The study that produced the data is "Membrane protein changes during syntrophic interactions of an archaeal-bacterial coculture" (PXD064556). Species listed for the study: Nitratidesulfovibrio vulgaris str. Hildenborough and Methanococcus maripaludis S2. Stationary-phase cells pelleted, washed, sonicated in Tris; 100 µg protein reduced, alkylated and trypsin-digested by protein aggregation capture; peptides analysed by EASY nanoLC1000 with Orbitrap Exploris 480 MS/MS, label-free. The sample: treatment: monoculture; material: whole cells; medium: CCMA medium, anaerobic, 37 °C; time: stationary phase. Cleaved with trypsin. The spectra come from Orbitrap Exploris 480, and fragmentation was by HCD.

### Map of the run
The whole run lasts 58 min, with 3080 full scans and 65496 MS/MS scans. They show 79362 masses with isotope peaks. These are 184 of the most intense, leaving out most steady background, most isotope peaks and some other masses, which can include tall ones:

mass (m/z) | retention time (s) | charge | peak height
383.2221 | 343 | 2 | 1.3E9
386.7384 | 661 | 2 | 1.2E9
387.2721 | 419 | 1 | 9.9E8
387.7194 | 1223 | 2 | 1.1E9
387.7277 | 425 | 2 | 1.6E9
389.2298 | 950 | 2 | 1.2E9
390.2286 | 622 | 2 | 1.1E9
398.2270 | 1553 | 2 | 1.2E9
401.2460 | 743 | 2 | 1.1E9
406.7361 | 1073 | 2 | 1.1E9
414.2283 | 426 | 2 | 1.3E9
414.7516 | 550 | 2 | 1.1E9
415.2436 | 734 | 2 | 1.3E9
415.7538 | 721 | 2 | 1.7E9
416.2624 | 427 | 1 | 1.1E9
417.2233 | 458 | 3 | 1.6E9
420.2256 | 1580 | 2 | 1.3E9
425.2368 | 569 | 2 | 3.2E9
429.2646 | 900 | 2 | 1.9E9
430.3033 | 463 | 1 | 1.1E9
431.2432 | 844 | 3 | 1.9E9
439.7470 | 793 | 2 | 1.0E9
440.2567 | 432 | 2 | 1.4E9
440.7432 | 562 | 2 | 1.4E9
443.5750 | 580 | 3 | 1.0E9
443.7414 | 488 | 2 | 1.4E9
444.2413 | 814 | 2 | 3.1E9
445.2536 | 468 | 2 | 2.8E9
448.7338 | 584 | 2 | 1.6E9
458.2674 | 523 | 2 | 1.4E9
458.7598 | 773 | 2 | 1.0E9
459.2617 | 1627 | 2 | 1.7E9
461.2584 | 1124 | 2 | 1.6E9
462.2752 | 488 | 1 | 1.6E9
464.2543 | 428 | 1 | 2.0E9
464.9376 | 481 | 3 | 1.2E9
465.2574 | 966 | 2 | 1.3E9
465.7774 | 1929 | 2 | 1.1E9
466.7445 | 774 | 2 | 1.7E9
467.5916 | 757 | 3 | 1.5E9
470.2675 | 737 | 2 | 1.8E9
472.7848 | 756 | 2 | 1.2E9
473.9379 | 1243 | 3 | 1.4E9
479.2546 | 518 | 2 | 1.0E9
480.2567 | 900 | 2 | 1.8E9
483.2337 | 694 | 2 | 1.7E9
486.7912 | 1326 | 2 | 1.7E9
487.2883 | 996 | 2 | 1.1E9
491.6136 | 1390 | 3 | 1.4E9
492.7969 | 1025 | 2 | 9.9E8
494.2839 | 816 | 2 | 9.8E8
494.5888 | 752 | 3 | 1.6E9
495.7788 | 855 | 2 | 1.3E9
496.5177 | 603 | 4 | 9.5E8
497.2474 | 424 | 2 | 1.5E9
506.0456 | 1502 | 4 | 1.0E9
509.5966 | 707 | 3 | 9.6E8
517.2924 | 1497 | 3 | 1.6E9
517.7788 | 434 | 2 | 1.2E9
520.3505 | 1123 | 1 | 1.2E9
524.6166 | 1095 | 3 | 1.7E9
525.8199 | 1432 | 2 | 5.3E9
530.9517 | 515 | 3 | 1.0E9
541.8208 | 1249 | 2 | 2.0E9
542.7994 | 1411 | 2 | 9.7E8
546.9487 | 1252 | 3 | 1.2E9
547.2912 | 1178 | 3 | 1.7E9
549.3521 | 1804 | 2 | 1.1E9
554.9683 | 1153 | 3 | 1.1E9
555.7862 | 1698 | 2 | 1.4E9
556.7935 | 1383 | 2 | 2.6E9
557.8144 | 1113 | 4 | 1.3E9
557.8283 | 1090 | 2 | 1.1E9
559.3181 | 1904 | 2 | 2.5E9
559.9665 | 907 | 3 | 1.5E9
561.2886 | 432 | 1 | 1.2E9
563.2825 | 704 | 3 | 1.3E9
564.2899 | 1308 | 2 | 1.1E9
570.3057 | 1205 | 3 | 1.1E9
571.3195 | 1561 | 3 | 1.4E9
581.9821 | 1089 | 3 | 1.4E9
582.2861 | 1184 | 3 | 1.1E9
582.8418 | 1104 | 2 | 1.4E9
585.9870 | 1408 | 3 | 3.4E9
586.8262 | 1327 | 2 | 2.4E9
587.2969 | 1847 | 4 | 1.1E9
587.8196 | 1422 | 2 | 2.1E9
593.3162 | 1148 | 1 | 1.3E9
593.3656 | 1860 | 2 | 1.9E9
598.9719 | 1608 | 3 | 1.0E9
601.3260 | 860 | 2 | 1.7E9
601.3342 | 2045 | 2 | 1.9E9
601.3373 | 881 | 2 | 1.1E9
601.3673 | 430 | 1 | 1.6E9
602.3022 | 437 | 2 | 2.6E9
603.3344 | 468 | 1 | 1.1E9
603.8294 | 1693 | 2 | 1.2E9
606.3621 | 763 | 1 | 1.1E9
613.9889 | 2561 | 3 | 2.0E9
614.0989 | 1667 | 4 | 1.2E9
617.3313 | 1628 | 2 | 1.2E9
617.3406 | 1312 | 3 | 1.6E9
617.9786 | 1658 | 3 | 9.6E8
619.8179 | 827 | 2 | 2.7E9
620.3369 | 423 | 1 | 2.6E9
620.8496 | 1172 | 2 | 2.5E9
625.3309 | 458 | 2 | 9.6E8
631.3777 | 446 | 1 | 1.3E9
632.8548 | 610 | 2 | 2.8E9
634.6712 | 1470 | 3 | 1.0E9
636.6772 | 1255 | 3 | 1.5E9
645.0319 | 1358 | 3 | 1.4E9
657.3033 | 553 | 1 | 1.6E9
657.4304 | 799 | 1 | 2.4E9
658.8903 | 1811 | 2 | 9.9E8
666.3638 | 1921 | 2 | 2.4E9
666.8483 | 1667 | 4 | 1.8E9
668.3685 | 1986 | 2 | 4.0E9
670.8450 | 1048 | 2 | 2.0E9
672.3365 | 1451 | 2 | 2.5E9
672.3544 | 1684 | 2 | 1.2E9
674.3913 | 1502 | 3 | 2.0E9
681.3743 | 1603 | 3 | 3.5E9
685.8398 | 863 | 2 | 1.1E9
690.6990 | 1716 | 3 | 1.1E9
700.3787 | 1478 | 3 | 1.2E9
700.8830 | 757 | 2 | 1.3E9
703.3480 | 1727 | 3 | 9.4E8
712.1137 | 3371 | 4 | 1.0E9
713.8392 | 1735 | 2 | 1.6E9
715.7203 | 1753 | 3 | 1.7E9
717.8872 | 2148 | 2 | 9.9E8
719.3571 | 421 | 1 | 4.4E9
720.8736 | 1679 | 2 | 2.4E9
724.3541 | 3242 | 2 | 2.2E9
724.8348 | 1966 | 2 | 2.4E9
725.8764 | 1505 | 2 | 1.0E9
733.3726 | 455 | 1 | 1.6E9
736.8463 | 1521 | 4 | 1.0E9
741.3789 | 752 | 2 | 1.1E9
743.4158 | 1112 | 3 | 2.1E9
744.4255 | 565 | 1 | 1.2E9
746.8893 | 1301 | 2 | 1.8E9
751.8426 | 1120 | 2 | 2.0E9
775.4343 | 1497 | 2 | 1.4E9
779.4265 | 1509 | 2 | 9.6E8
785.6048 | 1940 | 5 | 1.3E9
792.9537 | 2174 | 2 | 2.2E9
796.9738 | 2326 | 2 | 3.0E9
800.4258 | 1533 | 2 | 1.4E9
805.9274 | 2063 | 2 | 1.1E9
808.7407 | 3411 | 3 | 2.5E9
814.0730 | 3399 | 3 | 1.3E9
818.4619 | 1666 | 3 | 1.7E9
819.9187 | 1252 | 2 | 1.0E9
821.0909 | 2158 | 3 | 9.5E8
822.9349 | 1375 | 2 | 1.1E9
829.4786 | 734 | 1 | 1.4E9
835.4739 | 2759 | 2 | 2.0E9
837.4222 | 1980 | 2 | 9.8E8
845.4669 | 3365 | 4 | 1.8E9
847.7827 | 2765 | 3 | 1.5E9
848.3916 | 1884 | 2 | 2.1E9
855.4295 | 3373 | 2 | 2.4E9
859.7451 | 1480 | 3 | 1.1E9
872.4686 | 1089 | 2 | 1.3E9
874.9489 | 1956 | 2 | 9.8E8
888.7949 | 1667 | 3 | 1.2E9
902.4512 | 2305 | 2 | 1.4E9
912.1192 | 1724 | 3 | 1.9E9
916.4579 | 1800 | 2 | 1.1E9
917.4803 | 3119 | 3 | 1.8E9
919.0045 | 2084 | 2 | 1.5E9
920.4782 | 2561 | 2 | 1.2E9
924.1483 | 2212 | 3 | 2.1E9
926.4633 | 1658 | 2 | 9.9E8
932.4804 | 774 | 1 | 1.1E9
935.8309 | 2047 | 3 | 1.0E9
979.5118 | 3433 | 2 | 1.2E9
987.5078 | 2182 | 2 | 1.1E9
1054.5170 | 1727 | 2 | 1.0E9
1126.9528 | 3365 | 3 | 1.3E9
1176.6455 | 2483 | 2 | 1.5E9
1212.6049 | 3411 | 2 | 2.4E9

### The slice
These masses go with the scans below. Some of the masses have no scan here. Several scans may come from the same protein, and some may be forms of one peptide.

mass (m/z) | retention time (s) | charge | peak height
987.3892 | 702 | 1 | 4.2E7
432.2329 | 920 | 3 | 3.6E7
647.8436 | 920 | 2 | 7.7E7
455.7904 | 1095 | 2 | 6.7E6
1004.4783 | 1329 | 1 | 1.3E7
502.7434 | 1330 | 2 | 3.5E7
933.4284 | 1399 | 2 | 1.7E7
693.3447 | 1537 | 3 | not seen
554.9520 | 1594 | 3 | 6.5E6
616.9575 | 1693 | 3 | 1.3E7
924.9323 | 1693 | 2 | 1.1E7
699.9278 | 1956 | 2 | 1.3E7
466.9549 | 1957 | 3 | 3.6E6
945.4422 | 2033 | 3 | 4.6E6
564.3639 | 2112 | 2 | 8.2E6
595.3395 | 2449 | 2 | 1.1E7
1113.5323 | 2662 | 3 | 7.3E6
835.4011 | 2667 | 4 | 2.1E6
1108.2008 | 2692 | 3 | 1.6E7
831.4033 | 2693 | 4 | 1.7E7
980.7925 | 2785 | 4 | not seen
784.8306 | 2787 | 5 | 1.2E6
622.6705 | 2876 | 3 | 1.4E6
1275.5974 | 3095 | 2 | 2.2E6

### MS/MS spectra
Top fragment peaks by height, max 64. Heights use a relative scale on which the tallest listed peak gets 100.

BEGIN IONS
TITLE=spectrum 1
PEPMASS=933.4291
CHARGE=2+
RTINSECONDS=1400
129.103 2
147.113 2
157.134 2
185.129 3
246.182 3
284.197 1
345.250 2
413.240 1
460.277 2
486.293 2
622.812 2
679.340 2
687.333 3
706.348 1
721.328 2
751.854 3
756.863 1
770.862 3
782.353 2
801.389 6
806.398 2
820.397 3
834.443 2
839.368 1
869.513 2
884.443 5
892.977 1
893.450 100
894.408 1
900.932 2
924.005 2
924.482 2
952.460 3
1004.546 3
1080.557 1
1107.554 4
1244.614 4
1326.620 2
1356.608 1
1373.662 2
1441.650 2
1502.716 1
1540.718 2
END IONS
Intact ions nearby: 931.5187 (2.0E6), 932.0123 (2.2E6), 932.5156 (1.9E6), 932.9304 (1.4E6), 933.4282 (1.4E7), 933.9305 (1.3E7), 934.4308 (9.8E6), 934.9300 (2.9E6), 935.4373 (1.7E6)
Shortlist:
1) TMEFEEM(+15.99)HVQTPLEK via the M+1 peak (less likely, 30%)
2) TMEFEEMH(+15.99)VQTPLEK via the M+1 peak (less likely, 10%)
3) TM(+15.99)EFEEMHVQTPLEK via the M+1 peak (less likely, 5%)
4) another sequence or form (about even, 55%)
Positional isomers that this scan does not fully resolve.
From: Uracil phosphoribosyltransferase (upp, Q6LZE9), if the peptide is right
Explained peaks, taking the likeliest candidate: 129.103 is y1-18, 147.113 is y1, 486.293 is y4, 900.932 is p-64(2+), 1080.557 is y9-18

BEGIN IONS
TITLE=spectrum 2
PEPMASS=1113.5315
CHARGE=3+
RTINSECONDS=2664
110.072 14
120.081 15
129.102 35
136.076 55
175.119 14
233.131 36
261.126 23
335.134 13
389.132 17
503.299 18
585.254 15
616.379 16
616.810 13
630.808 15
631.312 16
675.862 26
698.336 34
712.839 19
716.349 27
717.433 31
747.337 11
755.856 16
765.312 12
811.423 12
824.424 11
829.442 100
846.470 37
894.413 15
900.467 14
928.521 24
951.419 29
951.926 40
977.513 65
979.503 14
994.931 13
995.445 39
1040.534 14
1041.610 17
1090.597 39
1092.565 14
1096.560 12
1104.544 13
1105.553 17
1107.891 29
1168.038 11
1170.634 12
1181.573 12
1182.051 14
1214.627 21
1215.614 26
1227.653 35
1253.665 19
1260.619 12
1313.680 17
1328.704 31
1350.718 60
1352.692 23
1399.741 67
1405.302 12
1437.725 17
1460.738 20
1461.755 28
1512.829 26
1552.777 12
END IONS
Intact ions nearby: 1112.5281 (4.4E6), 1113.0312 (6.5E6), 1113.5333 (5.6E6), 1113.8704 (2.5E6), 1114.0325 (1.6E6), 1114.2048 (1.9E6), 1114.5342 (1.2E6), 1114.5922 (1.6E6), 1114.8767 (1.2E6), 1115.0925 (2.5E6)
Shortlist:
1) M(+15.99)IKDERWEGVYSFEDSPYLMETLTNLR (almost certain, 99%)
From: Uracil phosphoribosyltransferase (upp, Q6LZE9)
Explained peaks: 120.081 is immonium F, 136.076 is immonium Y, 175.119 is y1, 233.131 is a2, 261.126 is b2, 503.299 is y4, 616.379 is y5, 630.808 is b10(2+), 631.312 is b10(2+) M+1, 675.862 is y11(2+), 717.433 is y6, 747.337 is b12-17(2+), 755.856 is b12(2+), 829.442 is y7-17, 846.470 is y7, 951.419 is b15(2+), 951.926 is b15(2+) M+1, 977.513 is y8, 994.931 is b16(2+), 1090.597 is y9, 1253.665 is y10, 1260.619 is b10, 1350.718 is y11, 1437.725 is y12, 1552.777 is y13

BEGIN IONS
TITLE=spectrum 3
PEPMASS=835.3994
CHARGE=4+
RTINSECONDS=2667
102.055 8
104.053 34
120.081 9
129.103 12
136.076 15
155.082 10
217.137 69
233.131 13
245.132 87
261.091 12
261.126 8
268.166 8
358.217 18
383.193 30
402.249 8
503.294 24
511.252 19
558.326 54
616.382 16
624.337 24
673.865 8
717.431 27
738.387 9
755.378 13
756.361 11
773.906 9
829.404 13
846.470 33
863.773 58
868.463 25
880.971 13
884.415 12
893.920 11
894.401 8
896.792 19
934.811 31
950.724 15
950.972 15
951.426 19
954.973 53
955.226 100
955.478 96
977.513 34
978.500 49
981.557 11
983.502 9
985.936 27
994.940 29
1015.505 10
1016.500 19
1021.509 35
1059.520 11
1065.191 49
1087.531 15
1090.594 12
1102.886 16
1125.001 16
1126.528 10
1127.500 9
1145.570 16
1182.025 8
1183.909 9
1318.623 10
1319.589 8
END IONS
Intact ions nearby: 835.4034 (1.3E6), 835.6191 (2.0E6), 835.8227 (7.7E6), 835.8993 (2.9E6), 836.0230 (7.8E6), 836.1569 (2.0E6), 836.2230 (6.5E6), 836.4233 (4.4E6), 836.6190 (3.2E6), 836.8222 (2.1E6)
The same neutral mass as scan 2, in a different charge state and at about the same time. The peaks in common include that scan's b15(2+), b16(2+), y4, y5, y6, y7, y8 and y9.
Shortlist:
1) M(+15.99)IKDERWEGVYSFEDSPYLMETLTNLR (highly likely, 90%)
From: Uracil phosphoribosyltransferase (upp, Q6LZE9)
Explained peaks: 102.055 is immonium E, 104.053 is immonium M, 120.081 is immonium F, 136.076 is immonium Y, 233.131 is a2, 261.126 is b2, 402.249 is y3, 503.294 is y4, 616.382 is y5, 717.431 is y6, 846.470 is y7, 893.920 is b14(2+), 951.426 is b15(2+), 977.513 is y8, 985.936 is b16-18(2+), 994.940 is b16(2+), 1090.594 is y9, 1125.001 is b18(2+)

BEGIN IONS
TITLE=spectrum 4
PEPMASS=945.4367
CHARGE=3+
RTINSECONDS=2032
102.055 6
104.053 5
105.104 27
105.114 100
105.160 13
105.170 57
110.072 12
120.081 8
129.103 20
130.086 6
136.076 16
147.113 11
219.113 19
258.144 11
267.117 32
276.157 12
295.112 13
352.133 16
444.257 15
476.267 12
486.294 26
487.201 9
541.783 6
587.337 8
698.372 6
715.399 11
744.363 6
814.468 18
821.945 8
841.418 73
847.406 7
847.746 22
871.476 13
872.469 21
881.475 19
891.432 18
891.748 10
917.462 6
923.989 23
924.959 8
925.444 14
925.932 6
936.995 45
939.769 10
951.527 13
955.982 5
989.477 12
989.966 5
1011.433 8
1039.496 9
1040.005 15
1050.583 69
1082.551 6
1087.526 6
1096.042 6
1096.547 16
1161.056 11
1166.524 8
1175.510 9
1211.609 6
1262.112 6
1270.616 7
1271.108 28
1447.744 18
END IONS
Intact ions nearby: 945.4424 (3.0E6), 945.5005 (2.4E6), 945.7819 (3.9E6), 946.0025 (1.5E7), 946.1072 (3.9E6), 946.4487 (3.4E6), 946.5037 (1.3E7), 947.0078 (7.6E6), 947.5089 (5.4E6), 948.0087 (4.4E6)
Shortlist:
1) YMGYELTKTMEFEEMHVQTPLEK (highly likely, 90%)
From: Uracil phosphoribosyltransferase (upp, Q6LZE9)
Explained peaks: 102.055 is immonium E, 104.053 is immonium M, 110.072 is immonium H, 120.081 is immonium F, 129.103 is y1-18, 130.086 is y1-17, 136.076 is immonium Y, 147.113 is y1, 258.144 is y2-18, 267.117 is a2, 276.157 is y2, 295.112 is b2, 352.133 is b3, 476.267 is y8(2+), 486.294 is y4, 541.783 is y9(2+), 587.337 is y5, 698.372 is y6-17, 715.399 is y6, 744.363 is y12(2+), 814.468 is y7, 847.406 is y21(3+), 847.746 is y21(3+) M+1, 939.769 is p-17(3+), 951.527 is y8, 1039.496 is y17(2+), 1040.005 is y17(2+) M+1, 1087.526 is b9, 1096.042 is y18(2+), 1096.547 is y18(2+) M+1, 1211.609 is y10, 1270.616 is y21(2+)

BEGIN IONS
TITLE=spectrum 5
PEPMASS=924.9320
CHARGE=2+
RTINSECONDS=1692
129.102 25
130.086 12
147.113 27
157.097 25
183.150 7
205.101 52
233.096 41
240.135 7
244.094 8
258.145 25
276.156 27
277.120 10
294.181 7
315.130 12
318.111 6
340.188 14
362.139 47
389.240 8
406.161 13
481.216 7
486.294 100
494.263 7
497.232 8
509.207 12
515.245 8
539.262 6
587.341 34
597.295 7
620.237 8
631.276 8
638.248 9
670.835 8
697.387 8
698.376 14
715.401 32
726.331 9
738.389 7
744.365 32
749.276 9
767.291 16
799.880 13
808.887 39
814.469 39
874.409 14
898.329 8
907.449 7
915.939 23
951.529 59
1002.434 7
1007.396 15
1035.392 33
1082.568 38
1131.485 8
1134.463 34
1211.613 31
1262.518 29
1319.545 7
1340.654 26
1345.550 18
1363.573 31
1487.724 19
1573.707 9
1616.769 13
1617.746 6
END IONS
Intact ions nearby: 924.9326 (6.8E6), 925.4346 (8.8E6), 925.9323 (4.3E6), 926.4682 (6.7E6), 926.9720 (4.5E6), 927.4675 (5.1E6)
Relative to scan 4, the neutral mass is about 985.44 Da lighter. Shared peaks include scan 4's y2, y4, y5, y6, y7, y8, y10 and y12(2+).
Shortlist:
1) TMEFEEMHVQTPLEK (almost certain, 99%)
From: Uracil phosphoribosyltransferase (upp, Q6LZE9)
Explained peaks: 129.102 is y1-18, 130.086 is y1-17, 147.113 is y1, 205.101 is a2, 233.096 is b2, 258.145 is y2-18, 276.156 is y2, 277.120 is internal EF, 340.188 is internal PLE, 362.139 is b3, 389.240 is y3, 406.161 is internal EFE, 481.216 is a4, 486.294 is y4, 509.207 is b4, 587.341 is y5, 620.237 is b5-18, 638.248 is b5, 670.835 is y11(2+), 697.387 is y6-18, 698.376 is y6-17, 715.401 is y6, 744.365 is y12(2+), 749.276 is b6-18, 767.291 is b6, 799.880 is y13-18(2+), 808.887 is y13(2+), 814.469 is y7, 874.409 is y14(2+), 898.329 is b7, 951.529 is y8, 1007.396 is a8, 1035.392 is b8, 1082.568 is y9, 1134.463 is b9, 1211.613 is y10, 1262.518 is b10, 1340.654 is y11, 1345.550 is b11-18, 1363.573 is b11, 1487.724 is y12, 1573.707 is b13, 1616.769 is y13

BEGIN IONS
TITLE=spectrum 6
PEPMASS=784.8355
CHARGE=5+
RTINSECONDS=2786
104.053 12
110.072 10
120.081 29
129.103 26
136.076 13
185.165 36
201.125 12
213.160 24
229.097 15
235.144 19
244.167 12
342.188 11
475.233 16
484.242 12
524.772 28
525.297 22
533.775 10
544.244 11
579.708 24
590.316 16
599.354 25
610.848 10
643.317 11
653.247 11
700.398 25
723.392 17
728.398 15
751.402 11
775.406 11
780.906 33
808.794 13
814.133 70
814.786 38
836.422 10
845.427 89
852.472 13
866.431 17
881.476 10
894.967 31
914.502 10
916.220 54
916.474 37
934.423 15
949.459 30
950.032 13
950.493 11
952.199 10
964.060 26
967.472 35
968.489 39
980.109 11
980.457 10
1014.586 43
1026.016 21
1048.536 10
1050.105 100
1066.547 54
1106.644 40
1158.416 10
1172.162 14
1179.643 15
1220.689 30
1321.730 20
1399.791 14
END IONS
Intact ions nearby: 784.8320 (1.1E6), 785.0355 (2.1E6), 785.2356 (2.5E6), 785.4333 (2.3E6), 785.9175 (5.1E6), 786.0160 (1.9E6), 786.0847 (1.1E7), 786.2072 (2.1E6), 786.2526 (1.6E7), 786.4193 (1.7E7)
Shortlist:
1) VPQVTPEDTVIVSDPMIATGSTLIHVLKEFKDSKPK (highly likely, 90%)
From: Uracil phosphoribosyltransferase (upp, Q6LZE9)
Explained peaks: 104.053 is immonium M, 110.072 is immonium H, 120.081 is immonium F, 129.103 is y1-18, 185.165 is internal VI-28, 201.125 is internal VT, 213.160 is internal VI, 244.167 is y2, 342.188 is internal PMI, 525.297 is b5, 700.398 is y19(3+), 751.402 is b7, 814.133 is y22(3+), 852.472 is y23(3+), 866.431 is b8, 881.476 is y24(3+), 914.502 is y25(3+), 949.459 is b9-18, 952.199 is y26(3+), 964.060 is y17(2+), 967.472 is b9, 1014.586 is y18(2+), 1048.536 is b10-18, 1050.105 is y19(2+), 1066.547 is b10, 1106.644 is y20(2+), 1172.162 is y21(2+), 1179.643 is b11, 1220.689 is y22(2+), 1321.730 is y24(2+)

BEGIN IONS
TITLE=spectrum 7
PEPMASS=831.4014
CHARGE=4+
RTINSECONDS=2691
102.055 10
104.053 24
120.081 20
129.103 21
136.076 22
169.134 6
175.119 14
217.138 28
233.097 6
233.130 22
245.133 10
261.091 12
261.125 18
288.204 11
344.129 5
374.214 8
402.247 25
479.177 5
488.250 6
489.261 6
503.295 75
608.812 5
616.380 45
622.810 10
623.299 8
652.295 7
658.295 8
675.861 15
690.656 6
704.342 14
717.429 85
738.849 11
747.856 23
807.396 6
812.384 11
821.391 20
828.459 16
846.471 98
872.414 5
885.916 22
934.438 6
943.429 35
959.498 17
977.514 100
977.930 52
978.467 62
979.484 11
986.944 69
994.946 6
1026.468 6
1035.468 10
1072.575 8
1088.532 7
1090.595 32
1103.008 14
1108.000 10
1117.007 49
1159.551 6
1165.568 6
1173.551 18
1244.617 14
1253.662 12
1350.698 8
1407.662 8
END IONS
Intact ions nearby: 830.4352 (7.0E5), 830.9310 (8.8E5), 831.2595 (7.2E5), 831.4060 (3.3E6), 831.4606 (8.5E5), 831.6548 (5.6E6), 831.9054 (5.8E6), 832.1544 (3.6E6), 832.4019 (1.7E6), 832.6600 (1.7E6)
Against scan 3, the neutral mass is about 15.99 Da lighter. The peaks in common include scan 3's y3, y4, y5, y6, y7, y8 and y9. Shifted by that mass, divided by the ion's charge: that scan's b2 to 245.133, b14(2+) to 885.916, b15(2+) to 943.429, b16(2+) to 986.944, b18(2+) to 1117.007.
Shortlist:
1) MIKDERWEGVYSFEDSPYLMETLTNLR (almost certain, 99%)
From: Uracil phosphoribosyltransferase (upp, Q6LZE9)
Explained peaks: 102.055 is immonium E, 104.053 is immonium M, 120.081 is immonium F, 136.076 is immonium Y, 175.119 is y1, 217.138 is a2, 233.097 is internal ME-28, 233.130 is internal PY-28, 245.133 is b2, 261.091 is internal ME, 261.125 is internal PY, 288.204 is y2, 402.247 is y3, 479.177 is internal SFED, 488.250 is b4, 489.261 is y8(2+), 503.295 is y4, 616.380 is y5, 622.810 is b10(2+), 658.295 is b16(3+), 675.861 is y11(2+), 690.656 is b17(3+), 704.342 is b11(2+), 717.429 is y6, 738.849 is b12-18(2+), 747.856 is b12(2+), 812.384 is b13-18(2+), 821.391 is b13(2+), 828.459 is y7-18, 846.471 is y7, 885.916 is b14(2+), 943.429 is b15(2+), 959.498 is y8-18, 977.514 is y8, 977.930 is b16-18(2+), 986.944 is b16(2+), 1026.468 is b17-18(2+), 1035.468 is b17(2+), 1072.575 is y9-18, 1088.532 is b8, 1090.595 is y9, 1108.000 is b18-18(2+), 1117.007 is b18(2+), 1173.551 is b19(2+), 1244.617 is b10, 1253.662 is y10

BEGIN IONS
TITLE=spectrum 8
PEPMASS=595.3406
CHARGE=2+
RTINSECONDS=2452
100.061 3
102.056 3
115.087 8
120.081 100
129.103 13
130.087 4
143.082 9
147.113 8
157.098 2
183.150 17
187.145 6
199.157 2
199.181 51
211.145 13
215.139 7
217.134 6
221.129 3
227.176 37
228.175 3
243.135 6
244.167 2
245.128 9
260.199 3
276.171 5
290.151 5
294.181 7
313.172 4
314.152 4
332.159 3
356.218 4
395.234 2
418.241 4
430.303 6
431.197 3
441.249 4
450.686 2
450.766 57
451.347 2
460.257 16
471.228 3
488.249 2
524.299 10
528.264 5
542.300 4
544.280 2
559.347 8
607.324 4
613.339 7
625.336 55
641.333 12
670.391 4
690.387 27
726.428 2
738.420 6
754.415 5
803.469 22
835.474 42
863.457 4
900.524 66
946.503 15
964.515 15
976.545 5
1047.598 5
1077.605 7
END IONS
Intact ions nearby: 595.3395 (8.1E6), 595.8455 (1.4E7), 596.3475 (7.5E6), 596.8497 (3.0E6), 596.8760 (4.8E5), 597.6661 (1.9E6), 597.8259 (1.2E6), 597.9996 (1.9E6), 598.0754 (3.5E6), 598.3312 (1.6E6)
Shortlist:
1) AAFPLMEGLIK (almost certain, 99%)
From: Uracil phosphoribosyltransferase (upp, Q6LZE9)
Explained peaks: 102.056 is immonium E, 115.087 is a2, 120.081 is immonium F, 129.103 is y1-18, 130.087 is y1-17, 143.082 is b2, 147.113 is y1, 183.150 is internal PL-28, 199.181 is internal LI-28, 211.145 is internal PL, 217.134 is internal FP-28, 227.176 is internal LI, 245.128 is internal FP, 260.199 is y2, 290.151 is b3, 430.303 is y4, 431.197 is internal LMEG, 450.766 is y8(2+), 471.228 is internal PLME, 524.299 is y9(2+), 559.347 is y5, 641.333 is internal PLMEGL, 690.387 is y6, 803.469 is y7, 900.524 is y8, 1047.598 is y9

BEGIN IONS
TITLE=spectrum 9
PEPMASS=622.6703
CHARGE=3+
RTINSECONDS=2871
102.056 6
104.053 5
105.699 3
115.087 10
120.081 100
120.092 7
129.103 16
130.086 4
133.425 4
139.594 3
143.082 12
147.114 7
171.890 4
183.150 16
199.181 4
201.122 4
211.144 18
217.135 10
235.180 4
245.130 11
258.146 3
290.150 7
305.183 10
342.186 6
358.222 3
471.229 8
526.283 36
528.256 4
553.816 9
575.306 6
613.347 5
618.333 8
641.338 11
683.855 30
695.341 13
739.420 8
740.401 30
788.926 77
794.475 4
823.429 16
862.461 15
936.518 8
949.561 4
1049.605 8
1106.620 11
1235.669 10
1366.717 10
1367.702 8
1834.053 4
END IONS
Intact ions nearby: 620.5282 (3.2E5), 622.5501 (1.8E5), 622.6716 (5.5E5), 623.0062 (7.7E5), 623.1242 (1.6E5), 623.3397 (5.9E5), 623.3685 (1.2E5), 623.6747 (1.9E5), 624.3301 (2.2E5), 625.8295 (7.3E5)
Compared with scan 8, the neutral mass is about 676.32 Da heavier. Shared peaks include scan 8's b2, b3 and y1. Moved by the same mass, divided by the ion's charge: scan 8's y2 to 936.518 (y8 here), y4 to 1106.620 (y10 here), y5 to 1235.669 (y11 here), y6 to 1366.717 (y12 here), y8(2+) to 788.926 (y14(2+) here).
Shortlist:
1) AAFPLMEGLIKNFESAK (almost certain, 99%)
From: Uracil phosphoribosyltransferase (upp, Q6LZE9)
Explained peaks: 102.056 is immonium E, 104.053 is immonium M, 115.087 is a2, 120.081 is immonium F, 129.103 is y1-18, 130.086 is y1-17, 143.082 is b2, 147.114 is y1, 183.150 is internal PL-28, 201.122 is y2-17, 211.144 is internal PL, 217.135 is internal FP-28, 245.130 is internal FP, 290.150 is b3, 305.183 is y3, 342.186 is internal PLM, 471.229 is internal PLME, 526.283 is y14(3+), 553.816 is y10(2+), 575.306 is y15(3+), 618.333 is y11(2+), 641.338 is internal PLMEGL, 683.855 is y12(2+), 695.341 is y6, 740.401 is y13(2+), 788.926 is y14(2+), 823.429 is y7, 862.461 is y15(2+), 936.518 is y8, 1049.605 is y9, 1106.620 is y10, 1235.669 is y11, 1366.717 is y12

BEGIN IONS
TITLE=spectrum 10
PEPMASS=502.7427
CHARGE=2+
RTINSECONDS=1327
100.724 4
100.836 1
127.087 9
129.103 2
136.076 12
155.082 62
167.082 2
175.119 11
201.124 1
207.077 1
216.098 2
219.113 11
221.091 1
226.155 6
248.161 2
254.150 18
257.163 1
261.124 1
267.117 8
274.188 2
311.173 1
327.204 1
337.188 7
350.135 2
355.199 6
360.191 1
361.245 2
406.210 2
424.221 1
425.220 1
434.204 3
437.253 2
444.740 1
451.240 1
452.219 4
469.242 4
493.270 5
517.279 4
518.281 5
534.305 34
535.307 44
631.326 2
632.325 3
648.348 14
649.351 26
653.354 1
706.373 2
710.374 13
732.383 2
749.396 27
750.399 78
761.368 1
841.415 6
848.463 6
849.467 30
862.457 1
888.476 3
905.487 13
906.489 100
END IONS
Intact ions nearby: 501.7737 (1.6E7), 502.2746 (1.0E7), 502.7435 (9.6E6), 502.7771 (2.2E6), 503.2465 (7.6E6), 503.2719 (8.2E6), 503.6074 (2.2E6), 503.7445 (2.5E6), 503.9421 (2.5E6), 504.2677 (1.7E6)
Shortlist:
1) YMGYELTK (highly likely, 90%)
From: Uracil phosphoribosyltransferase (upp, Q6LZE9)
Explained peaks: 129.103 is y1-18, 136.076 is immonium Y, 248.161 is y2, 267.117 is a2, 361.245 is y3, 653.354 is y5, 710.374 is y6, 841.415 is y7

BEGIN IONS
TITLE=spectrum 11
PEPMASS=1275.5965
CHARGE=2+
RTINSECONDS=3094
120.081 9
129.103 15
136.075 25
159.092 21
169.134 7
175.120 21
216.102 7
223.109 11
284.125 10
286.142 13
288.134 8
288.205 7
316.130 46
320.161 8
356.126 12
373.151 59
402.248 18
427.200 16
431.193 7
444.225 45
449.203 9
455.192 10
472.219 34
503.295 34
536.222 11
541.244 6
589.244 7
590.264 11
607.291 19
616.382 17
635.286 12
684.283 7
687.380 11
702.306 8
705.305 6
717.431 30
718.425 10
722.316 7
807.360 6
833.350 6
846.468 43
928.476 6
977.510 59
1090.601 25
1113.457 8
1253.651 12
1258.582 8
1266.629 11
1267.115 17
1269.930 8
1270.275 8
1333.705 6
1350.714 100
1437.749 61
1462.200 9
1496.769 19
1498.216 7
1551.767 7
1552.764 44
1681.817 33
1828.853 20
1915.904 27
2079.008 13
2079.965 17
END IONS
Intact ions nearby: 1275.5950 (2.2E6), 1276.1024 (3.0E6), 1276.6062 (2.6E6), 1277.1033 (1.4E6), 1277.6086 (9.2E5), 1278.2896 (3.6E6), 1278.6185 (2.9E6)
Against scan 7, this peptide measures about 772.40 Da lighter. The peaks in common include scan 7's y3, y4, y5, y6, y7, y8, y9 and y10. Shifted by that mass: that scan's b8 to 316.130 (b2 here), b10 to 472.219 (b4 here).
Shortlist:
1) WEGVYSFEDSPYLMETLTNLR (almost certain, 99%)
From: Uracil phosphoribosyltransferase (upp, Q6LZE9)
Explained peaks: 120.081 is immonium F, 136.075 is immonium Y, 159.092 is immonium W, 175.120 is y1, 286.142 is internal EGV, 288.134 is a2, 288.205 is y2, 316.130 is b2, 320.161 is internal GVY, 373.151 is b3, 402.248 is y3, 444.225 is a4, 449.203 is internal EGVY, 472.219 is b4, 503.295 is y4, 607.291 is a5, 616.382 is y5, 635.286 is b5, 717.431 is y6, 722.316 is b6, 846.468 is y7, 977.510 is y8, 1090.601 is y9, 1113.457 is b9, 1253.651 is y10, 1333.705 is y11-17, 1350.714 is y11, 1437.749 is y12, 1552.764 is y13, 1681.817 is y14, 1915.904 is y16, 2079.008 is y17

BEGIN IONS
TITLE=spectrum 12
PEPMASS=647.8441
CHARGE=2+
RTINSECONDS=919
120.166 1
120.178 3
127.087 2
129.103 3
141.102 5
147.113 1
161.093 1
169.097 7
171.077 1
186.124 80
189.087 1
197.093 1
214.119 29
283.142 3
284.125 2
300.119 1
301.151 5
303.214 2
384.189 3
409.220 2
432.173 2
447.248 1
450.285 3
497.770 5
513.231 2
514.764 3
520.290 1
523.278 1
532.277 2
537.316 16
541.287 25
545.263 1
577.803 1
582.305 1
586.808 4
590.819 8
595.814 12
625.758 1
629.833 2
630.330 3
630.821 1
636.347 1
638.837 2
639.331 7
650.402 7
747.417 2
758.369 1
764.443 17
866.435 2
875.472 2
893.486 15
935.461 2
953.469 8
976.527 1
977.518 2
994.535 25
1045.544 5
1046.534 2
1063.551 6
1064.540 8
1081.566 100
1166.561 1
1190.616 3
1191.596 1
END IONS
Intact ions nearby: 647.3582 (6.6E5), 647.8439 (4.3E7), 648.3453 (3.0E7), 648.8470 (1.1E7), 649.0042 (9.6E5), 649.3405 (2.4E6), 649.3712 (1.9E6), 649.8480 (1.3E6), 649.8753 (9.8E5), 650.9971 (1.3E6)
Shortlist:
1) NVSTENISFRK (almost certain, 99%)
From: Uracil phosphoribosyltransferase (upp, Q6LZE9)
Explained peaks: 129.103 is y1-18, 147.113 is y1, 161.093 is internal ST-28, 171.077 is internal ST-18, 186.124 is a2, 189.087 is internal ST, 197.093 is b2-17, 214.119 is b2, 283.142 is b3-18, 284.125 is b3-17, 301.151 is b3, 303.214 is y2, 384.189 is b4-18, 432.173 is internal STEN, 447.248 is y7(2+), 450.285 is y3, 497.770 is y8(2+), 513.231 is b5-18, 520.290 is y4-17, 532.277 is y9-18(2+), 537.316 is y4, 541.287 is y9(2+), 582.305 is y10-17(2+), 590.819 is y10(2+), 638.837 is p-18(2+), 639.331 is p-17(2+), 650.402 is y5, 747.417 is y6-17, 758.369 is b7, 764.443 is y6, 875.472 is y7-18, 893.486 is y7, 976.527 is y8-18, 994.535 is y8, 1063.551 is y9-18, 1064.540 is y9-17, 1081.566 is y9

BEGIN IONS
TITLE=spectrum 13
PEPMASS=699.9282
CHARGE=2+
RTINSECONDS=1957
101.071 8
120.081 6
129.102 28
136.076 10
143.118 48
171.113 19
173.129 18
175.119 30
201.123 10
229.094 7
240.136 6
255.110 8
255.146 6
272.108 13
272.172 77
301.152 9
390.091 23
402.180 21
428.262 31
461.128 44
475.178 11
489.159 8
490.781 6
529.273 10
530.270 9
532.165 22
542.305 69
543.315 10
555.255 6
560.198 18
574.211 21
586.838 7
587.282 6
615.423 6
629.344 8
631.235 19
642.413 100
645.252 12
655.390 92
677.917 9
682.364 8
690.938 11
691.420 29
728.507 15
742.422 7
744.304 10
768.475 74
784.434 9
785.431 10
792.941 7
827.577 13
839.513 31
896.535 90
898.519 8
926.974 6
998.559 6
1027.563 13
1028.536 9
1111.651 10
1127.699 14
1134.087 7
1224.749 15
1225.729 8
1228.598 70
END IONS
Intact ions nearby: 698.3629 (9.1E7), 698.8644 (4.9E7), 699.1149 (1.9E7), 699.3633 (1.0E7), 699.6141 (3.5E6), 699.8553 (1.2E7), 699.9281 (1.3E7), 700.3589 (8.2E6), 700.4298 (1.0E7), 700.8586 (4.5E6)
Shortlist:
1) DRSNVVIITILR (almost certain, 99%)
From: Uracil phosphoribosyltransferase (upp, Q6LZE9)
Explained peaks: 175.119 is y1, 255.110 is b2-17, 490.781 is b9-18(2+), 555.255 is b5-17, 615.423 is y5, 642.413 is y11(2+), 691.420 is p-17(2+), 728.507 is y6, 784.434 is b7, 827.577 is y7, 998.559 is b9, 1111.651 is b10, 1127.699 is y10, 1224.749 is b11

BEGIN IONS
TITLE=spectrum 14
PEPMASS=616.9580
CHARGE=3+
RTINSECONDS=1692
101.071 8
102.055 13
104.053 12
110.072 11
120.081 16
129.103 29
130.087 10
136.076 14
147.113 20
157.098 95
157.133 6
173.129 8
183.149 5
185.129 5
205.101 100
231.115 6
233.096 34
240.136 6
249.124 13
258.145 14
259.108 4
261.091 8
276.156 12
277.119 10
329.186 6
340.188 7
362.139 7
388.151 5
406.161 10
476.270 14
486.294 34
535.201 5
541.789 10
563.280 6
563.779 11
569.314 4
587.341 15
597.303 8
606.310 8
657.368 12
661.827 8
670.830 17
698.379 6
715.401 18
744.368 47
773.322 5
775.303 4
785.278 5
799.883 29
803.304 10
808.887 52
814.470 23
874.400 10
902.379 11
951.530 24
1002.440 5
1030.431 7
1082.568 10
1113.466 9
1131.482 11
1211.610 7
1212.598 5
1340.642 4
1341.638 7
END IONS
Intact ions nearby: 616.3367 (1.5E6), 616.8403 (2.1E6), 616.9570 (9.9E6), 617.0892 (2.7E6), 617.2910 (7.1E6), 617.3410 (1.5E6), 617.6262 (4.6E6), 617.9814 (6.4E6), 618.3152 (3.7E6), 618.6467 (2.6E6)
Same neutral mass as scan 5, at another charge and at about the same time. Shared peaks include scan 5's y7, y8, y9, y10, y11(2+), y12(2+), y13(2+) and y14(2+).
Shortlist:
1) TMEFEEMHVQTPLEK (almost certain, 99%)
From: Uracil phosphoribosyltransferase (upp, Q6LZE9)
Explained peaks: 101.071 is immonium Q, 102.055 is immonium E, 104.053 is immonium M, 110.072 is immonium H, 120.081 is immonium F, 129.103 is y1-18, 130.087 is y1-17, 147.113 is y1, 205.101 is a2, 233.096 is b2, 249.124 is internal EF-28, 258.145 is y2-18, 259.108 is internal EF-18, 261.091 is internal ME, 276.156 is y2, 277.119 is internal EF, 340.188 is internal PLE, 362.139 is b3, 388.151 is internal EFE-18, 406.161 is internal EFE, 476.270 is y8(2+), 486.294 is y4, 541.789 is y9(2+), 587.341 is y5, 597.303 is y10-18(2+), 606.310 is y10(2+), 661.827 is y11-18(2+), 670.830 is y11(2+), 698.379 is y6-17, 715.401 is y6, 744.368 is y12(2+), 799.883 is y13-18(2+), 808.887 is y13(2+), 814.470 is y7, 874.400 is y14(2+), 951.530 is y8, 1082.568 is y9, 1211.610 is y10

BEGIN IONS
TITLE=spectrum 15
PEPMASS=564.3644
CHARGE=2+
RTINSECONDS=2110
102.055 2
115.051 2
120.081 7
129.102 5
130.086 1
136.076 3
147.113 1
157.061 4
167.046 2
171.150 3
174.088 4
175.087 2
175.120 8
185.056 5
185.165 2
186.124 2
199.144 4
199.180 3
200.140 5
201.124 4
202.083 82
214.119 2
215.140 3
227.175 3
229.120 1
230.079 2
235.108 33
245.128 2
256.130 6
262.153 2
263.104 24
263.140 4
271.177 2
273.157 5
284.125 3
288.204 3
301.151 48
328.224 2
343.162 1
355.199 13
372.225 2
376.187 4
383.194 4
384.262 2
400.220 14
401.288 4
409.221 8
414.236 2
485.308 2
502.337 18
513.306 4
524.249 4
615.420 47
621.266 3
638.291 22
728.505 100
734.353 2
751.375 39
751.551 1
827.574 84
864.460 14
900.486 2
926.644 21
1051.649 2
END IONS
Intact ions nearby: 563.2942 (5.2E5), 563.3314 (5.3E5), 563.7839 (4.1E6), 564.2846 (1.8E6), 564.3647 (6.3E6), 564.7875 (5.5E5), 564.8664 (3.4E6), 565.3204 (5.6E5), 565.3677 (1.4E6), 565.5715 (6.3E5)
Against scan 13, the neutral mass is about 271.13 Da lighter. The peaks in common include that scan's y1, y5, y6 and y7. Moved by the same mass: that scan's b7 to 513.306 (b5 here).
Shortlist:
1) SNVVIITILR (almost certain, 99%)
From: Uracil phosphoribosyltransferase (upp, Q6LZE9)
Explained peaks: 171.150 is internal VV-28, 174.088 is a2, 175.120 is y1, 185.056 is b2-17, 186.124 is internal NV-28, 199.144 is internal VV, 199.180 is internal II-28, 202.083 is b2, 214.119 is internal NV, 215.140 is internal IT, 227.175 is internal II, 271.177 is y2-17, 273.157 is a3, 284.125 is b3-17, 288.204 is y2, 301.151 is b3, 328.224 is internal IIT, 372.225 is a4, 383.194 is b4-17, 384.262 is y3-17, 400.220 is b4, 401.288 is y3, 485.308 is y4-17, 502.337 is y4, 513.306 is b5, 615.420 is y5, 728.505 is y6, 827.574 is y7, 926.644 is y8
Apparently also in the isolation window: DFILNDFSR [z=2] - 262.153 is y2, 263.104 is b2, 376.187 is b3, 409.221 is y3, 524.249 is y4, 638.291 is y5, 751.375 is y6, 864.460 is y7

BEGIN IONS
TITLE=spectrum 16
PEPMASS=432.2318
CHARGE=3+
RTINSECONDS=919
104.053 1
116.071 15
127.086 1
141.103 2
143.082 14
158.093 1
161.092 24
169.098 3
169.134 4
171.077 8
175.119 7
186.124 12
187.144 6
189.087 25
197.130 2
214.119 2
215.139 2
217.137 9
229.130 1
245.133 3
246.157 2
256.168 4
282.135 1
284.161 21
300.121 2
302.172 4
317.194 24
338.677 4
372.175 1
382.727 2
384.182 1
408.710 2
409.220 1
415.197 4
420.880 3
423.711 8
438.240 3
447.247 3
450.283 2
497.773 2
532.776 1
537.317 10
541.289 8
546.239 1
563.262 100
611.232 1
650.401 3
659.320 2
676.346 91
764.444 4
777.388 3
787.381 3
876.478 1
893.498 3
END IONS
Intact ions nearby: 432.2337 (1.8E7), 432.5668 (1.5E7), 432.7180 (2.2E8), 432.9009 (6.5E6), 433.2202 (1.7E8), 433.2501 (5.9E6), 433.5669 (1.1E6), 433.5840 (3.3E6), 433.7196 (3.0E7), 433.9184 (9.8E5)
The same neutral mass as scan 12, at another charge and at about the same time. The peaks in common include that scan's y3, y4, y5, y6, y7, y7(2+), y8(2+) and y9(2+).
Shortlist:
1) NVSTENISFRK (almost certain, 99%)
From: Uracil phosphoribosyltransferase (upp, Q6LZE9)
Explained peaks: 186.124 is a2, 214.119 is b2, 317.194 is y5-17(2+), 382.727 is y6(2+), 438.240 is y7-18(2+), 447.247 is y7(2+), 450.283 is y3, 497.773 is y8(2+), 532.776 is y9-17(2+), 537.317 is y4, 541.289 is y9(2+), 650.401 is y5, 764.444 is y6, 893.498 is y7

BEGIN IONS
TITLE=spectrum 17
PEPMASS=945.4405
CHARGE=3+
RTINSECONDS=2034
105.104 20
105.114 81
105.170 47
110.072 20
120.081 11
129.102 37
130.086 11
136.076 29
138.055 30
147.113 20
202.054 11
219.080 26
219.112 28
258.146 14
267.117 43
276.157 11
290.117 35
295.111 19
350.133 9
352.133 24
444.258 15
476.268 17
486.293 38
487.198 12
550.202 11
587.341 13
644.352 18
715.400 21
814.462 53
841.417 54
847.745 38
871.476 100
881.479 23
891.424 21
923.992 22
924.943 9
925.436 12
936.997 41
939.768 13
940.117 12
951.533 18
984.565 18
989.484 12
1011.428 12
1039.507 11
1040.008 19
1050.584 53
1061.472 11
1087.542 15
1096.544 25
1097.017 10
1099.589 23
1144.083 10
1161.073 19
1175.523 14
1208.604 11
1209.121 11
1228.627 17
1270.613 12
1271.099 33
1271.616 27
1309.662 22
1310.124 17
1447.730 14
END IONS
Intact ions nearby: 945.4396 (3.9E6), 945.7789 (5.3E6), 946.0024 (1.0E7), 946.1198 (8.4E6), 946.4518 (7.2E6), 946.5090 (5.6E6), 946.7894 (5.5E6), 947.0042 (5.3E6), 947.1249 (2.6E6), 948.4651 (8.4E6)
Same precursor as scan 4 and at about the same time. Shared peaks include that scan's y4, y5, y6, y7, y8, y8(2+), y17(2+) and y21(2+).
Shortlist:
1) YMGYELTKTMEFEEMHVQTPLEK (almost certain, 99%)
From: Uracil phosphoribosyltransferase (upp, Q6LZE9)
Explained peaks: 110.072 is immonium H, 120.081 is immonium F, 129.102 is y1-18, 130.086 is y1-17, 136.076 is immonium Y, 147.113 is y1, 258.146 is y2-18, 267.117 is a2, 276.157 is y2, 295.111 is b2, 350.133 is internal GYE, 352.133 is b3, 476.268 is y8(2+), 486.293 is y4, 587.341 is y5, 715.400 is y6, 814.462 is y7, 924.943 is y15(2+), 925.436 is y15(2+) M+1, 939.768 is p-17(3+), 951.533 is y8, 1039.507 is y17(2+), 1040.008 is y17(2+) M+1, 1087.542 is y18-17(2+), 1270.613 is y21(2+)
Apparently also in the isolation window: AMAM(+15.99)EIEEKPDISFEDIGGLNNQIR [z=3] - 550.202 is b5, 644.352 is y5, 871.476 is y8, 984.565 is y9, 1099.589 is y10, 1228.627 is y11

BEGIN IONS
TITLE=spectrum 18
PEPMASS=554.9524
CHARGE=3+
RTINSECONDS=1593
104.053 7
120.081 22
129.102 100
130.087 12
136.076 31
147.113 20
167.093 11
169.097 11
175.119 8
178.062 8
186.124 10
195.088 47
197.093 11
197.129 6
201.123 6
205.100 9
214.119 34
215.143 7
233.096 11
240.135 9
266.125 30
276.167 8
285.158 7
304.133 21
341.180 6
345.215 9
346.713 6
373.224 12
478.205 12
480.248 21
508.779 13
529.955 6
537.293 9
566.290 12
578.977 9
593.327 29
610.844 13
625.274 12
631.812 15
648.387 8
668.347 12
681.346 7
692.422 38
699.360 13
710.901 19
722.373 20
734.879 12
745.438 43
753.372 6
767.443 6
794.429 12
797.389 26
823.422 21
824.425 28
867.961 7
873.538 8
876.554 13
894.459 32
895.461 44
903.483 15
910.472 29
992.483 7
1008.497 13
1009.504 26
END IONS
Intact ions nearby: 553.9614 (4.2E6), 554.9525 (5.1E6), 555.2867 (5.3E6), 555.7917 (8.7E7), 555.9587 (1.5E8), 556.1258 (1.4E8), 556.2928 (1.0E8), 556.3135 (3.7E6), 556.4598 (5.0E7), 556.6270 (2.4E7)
Shortlist:
1) GHAPDFKIEMNYIK (almost certain, 99%)
From: Uracil phosphoribosyltransferase (upp, Q6LZE9)
Explained peaks: 104.053 is immonium M, 120.081 is immonium F, 129.102 is y1-18, 130.087 is y1-17, 136.076 is immonium Y, 147.113 is y1, 167.093 is a2, 195.088 is b2, 266.125 is b3, 304.133 is b6-18(2+), 478.205 is b5, 593.327 is y9(2+), 625.274 is b6, 668.347 is y5, 699.360 is y11(2+), 734.879 is y12(2+), 753.372 is b7, 797.389 is y6, 910.472 is y7

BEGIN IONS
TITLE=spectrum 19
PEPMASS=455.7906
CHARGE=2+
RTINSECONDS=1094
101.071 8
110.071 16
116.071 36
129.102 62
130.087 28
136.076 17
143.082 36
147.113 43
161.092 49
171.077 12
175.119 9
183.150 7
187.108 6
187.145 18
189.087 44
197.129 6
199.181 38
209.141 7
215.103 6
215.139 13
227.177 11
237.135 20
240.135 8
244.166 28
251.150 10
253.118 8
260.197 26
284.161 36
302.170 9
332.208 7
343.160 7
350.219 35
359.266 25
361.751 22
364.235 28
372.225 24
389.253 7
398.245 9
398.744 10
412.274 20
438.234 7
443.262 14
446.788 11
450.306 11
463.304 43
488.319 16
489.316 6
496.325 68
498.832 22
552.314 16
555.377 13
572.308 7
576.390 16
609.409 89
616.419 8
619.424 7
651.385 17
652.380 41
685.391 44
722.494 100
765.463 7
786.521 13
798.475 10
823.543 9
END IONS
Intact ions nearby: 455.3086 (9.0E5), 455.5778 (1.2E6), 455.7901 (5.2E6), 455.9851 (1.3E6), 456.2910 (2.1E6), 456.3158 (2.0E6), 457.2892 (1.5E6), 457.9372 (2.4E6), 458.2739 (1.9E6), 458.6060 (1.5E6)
Shortlist:
1) STLIHVLK (almost certain, 99%)
From: Uracil phosphoribosyltransferase (upp, Q6LZE9)
Explained peaks: 110.071 is immonium H, 129.102 is y1-18, 130.087 is y1-17, 147.113 is y1, 161.092 is a2, 171.077 is b2-18, 187.145 is internal TL-28, 189.087 is b2, 197.129 is internal TL-18, 199.181 is internal LI-28, 209.141 is internal HV-28, 215.139 is internal TL, 227.177 is internal LI, 237.135 is internal HV, 251.150 is internal IH, 260.197 is y2, 284.161 is b3-18, 302.170 is b3, 350.219 is internal IHV, 359.266 is y3, 361.751 is y6(2+), 364.235 is internal LIH, 412.274 is y7(2+), 446.788 is p-18(2+), 463.304 is internal LIHV, 496.325 is y4, 552.314 is b5, 609.409 is y5, 651.385 is b6, 722.494 is y6, 823.543 is y7

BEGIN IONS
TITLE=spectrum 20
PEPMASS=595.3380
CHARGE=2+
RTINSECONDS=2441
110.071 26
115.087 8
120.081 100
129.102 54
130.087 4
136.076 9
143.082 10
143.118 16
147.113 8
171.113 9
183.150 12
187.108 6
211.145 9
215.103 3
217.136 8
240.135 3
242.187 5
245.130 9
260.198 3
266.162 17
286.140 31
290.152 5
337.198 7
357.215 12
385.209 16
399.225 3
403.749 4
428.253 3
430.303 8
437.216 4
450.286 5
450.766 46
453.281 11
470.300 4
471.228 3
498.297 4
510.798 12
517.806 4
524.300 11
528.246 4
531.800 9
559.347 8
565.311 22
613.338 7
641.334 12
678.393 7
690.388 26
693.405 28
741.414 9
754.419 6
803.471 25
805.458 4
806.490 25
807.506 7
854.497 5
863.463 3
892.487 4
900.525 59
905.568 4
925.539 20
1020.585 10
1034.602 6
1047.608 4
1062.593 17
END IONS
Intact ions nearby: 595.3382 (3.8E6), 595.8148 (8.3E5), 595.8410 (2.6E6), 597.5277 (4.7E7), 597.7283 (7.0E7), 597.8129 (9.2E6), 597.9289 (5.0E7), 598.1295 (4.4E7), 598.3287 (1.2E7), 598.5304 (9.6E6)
The same precursor as scan 8 and at about the same time. The peaks in common include scan 8's y2, y4, y5, y6, y7, y8, y8(2+) and y9(2+).
Shortlist:
1) AAFPLMEGLIK (almost certain, 99%)
From: Uracil phosphoribosyltransferase (upp, Q6LZE9)
Explained peaks: 115.087 is a2, 120.081 is immonium F, 129.102 is y1-18, 130.087 is y1-17, 143.082 is b2, 147.113 is y1, 242.187 is y2-18, 260.198 is y2, 290.152 is b3, 430.303 is y4, 450.766 is y8(2+), 471.228 is internal PLME, 524.300 is y9(2+), 528.246 is internal PLMEG, 559.347 is y5, 641.334 is internal PLMEGL, 690.388 is y6, 803.471 is y7, 900.525 is y8

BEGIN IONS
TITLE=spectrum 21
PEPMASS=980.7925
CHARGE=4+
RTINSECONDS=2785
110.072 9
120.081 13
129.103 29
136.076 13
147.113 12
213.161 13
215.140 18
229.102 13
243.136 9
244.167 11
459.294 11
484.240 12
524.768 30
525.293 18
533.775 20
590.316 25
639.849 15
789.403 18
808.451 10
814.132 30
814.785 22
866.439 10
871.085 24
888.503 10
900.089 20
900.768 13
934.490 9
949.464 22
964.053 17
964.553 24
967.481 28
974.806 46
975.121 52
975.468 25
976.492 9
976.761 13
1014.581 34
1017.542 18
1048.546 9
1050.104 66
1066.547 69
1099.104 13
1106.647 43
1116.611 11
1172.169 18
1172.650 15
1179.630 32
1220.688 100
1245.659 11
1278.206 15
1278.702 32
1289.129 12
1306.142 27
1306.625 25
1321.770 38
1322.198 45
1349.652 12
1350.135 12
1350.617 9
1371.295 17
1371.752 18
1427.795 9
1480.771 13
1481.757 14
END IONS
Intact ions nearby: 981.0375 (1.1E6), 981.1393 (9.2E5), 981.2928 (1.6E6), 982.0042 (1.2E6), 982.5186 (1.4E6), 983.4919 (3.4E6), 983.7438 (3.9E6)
Same neutral mass as scan 6, at another charge and at about the same time. The peaks in common include that scan's y2, y17(2+), y18(2+), y19(2+), y20(2+), y21(2+), y22(2+) and y22(3+).
Shortlist:
1) VPQVTPEDTVIVSDPMIATGSTLIHVLKEFKDSKPK (highly likely, 90%)
From: Uracil phosphoribosyltransferase (upp, Q6LZE9)
Explained peaks: 110.072 is immonium H, 120.081 is immonium F, 129.103 is y1-18, 147.113 is y1, 213.161 is internal VI, 215.140 is internal TL, 229.102 is internal PM, 244.167 is y2, 459.294 is y4, 814.132 is y22(3+), 866.439 is b8, 949.464 is b9-18, 964.053 is y17(2+), 964.553 is y17(2+) M+1, 967.481 is b9, 1014.581 is y18(2+), 1048.546 is b10-18, 1050.104 is y19(2+), 1066.547 is b10, 1106.647 is y20(2+), 1172.169 is y21(2+), 1179.630 is b11, 1220.688 is y22(2+), 1278.206 is y23(2+), 1278.702 is b12, 1427.795 is y26(2+), 1480.771 is b14

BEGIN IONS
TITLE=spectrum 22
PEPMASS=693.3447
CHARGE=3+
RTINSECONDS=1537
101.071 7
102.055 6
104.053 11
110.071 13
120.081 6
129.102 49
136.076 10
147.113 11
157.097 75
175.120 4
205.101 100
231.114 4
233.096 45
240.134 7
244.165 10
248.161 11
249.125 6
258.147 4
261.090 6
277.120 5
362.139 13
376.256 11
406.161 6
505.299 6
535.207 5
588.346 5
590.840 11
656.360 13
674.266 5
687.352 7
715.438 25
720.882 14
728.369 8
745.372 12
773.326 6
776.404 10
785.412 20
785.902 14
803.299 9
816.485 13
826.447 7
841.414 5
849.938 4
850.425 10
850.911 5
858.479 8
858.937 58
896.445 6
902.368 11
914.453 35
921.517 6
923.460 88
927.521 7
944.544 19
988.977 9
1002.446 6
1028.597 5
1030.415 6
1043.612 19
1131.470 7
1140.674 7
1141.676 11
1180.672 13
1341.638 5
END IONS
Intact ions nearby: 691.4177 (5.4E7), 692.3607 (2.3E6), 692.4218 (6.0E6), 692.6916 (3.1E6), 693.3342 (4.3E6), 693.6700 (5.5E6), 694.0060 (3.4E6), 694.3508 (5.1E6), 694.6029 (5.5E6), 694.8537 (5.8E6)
Relative to scan 14, the neutral mass is about 229.16 Da heavier. Recurring here: that scan's b2, b3 and y1. Moved by the same mass: scan 14's y4 to 715.438 (y6 here), y5 to 816.485 (y7 here), y6 to 944.544 (y8 here), y7 to 1043.612 (y9 here), y8 to 1180.672 (y10 here).
Shortlist:
1) TMEFEEMHVQTPLEKTK (highly likely, 90%)
From: Uracil phosphoribosyltransferase (upp, Q6LZE9)
Explained peaks: 101.071 is immonium Q, 102.055 is immonium E, 104.053 is immonium M, 110.071 is immonium H, 120.081 is immonium F, 129.102 is y1-18, 147.113 is y1, 205.101 is a2, 233.096 is b2, 240.134 is internal EK-18, 248.161 is y2, 249.125 is internal EF-28, 258.147 is internal EK, 261.090 is internal ME, 277.120 is internal EF, 362.139 is b3, 376.256 is y3, 406.161 is internal EFE, 505.299 is y4, 535.207 is internal EFEE, 590.840 is y10(2+), 656.360 is y11(2+), 715.438 is y6, 720.882 is y12(2+), 776.404 is y13-18(2+), 816.485 is y7, 849.938 is y14-18(2+), 850.425 is y14-17(2+), 858.937 is y14(2+), 914.453 is y15-18(2+), 923.460 is y15(2+), 927.521 is y8-17, 944.544 is y8, 988.977 is y16(2+), 1043.612 is y9, 1180.672 is y10

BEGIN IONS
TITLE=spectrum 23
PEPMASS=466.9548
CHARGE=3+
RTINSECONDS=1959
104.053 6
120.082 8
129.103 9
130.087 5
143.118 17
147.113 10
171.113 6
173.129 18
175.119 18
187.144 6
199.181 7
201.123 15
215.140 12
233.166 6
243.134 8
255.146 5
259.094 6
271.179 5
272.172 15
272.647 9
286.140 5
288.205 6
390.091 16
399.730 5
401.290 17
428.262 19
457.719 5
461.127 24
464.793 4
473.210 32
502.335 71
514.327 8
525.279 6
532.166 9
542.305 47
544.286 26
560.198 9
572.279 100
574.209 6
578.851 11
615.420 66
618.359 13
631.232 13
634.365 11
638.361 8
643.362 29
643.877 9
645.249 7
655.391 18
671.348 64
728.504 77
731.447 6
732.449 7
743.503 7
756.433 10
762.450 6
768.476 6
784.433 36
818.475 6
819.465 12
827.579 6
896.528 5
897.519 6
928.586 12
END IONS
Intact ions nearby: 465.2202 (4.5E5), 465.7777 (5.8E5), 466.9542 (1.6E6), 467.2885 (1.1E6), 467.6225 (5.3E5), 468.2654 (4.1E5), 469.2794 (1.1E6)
The same neutral mass as scan 13, in a different charge state and at about the same time. The peaks in common include that scan's b7, y1, y5, y6 and y7.
Shortlist:
1) DRSNVVIITILR (almost certain, 99%)
From: Uracil phosphoribosyltransferase (upp, Q6LZE9)
Explained peaks: 175.119 is y1, 187.144 is internal IT-28, 215.140 is internal IT, 271.179 is y2-17, 288.205 is y2, 401.290 is y3, 473.210 is b4, 502.335 is y4, 544.286 is a5, 572.279 is b5, 615.420 is y5, 671.348 is b6, 728.504 is y6, 756.433 is a7, 784.433 is b7, 827.579 is y7, 897.519 is b8

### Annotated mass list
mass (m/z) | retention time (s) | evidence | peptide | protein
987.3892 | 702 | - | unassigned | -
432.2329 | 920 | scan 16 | NVSTENISFRK | upp
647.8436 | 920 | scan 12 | NVSTENISFRK | upp
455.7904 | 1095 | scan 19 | STLIHVLK | upp
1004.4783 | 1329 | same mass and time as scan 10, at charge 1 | YMGYELTK | upp
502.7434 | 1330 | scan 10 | YMGYELTK | upp
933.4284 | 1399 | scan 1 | TMEFEEM(+15.99)HVQTPLEK via the M+1 peak (only a guess) | upp, if the peptide is right
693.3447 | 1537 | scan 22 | TMEFEEMHVQTPLEKTK | upp
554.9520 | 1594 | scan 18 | GHAPDFKIEMNYIK | upp
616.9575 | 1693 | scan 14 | TMEFEEMHVQTPLEK | upp
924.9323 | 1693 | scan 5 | TMEFEEMHVQTPLEK | upp
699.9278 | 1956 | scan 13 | DRSNVVIITILR | upp
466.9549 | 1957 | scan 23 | DRSNVVIITILR | upp
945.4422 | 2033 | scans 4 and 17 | YMGYELTKTMEFEEMHVQTPLEK | upp
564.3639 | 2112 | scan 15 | SNVVIITILR | upp
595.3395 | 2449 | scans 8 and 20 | AAFPLMEGLIK | upp
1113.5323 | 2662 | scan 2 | M(+15.99)IKDERWEGVYSFEDSPYLMETLTNLR | upp
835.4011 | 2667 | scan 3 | M(+15.99)IKDERWEGVYSFEDSPYLMETLTNLR | upp
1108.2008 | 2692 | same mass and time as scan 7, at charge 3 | MIKDERWEGVYSFEDSPYLMETLTNLR | upp
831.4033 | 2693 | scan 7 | MIKDERWEGVYSFEDSPYLMETLTNLR | upp
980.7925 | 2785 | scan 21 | VPQVTPEDTVIVSDPMIATGSTLIHVLKEFKDSKPK | upp
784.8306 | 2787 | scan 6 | VPQVTPEDTVIVSDPMIATGSTLIHVLKEFKDSKPK | upp
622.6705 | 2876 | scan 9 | AAFPLMEGLIKNFESAK | upp
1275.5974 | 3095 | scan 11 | WEGVYSFEDSPYLMETLTNLR | upp

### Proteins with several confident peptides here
- Scans 2, 3, 4, 5, 6, 7, 8, 9, 10, 11, 12, 13, 14, 15, 16, 17, 18, 19, 20, 21, 22 and 23: 14 peptides of Uracil phosphoribosyltransferase (upp, Q6LZE9). These scans cover residues 1-38, 46-70, 76-104 and 113-162 of its 231 residues. Scan 1 may belong here too.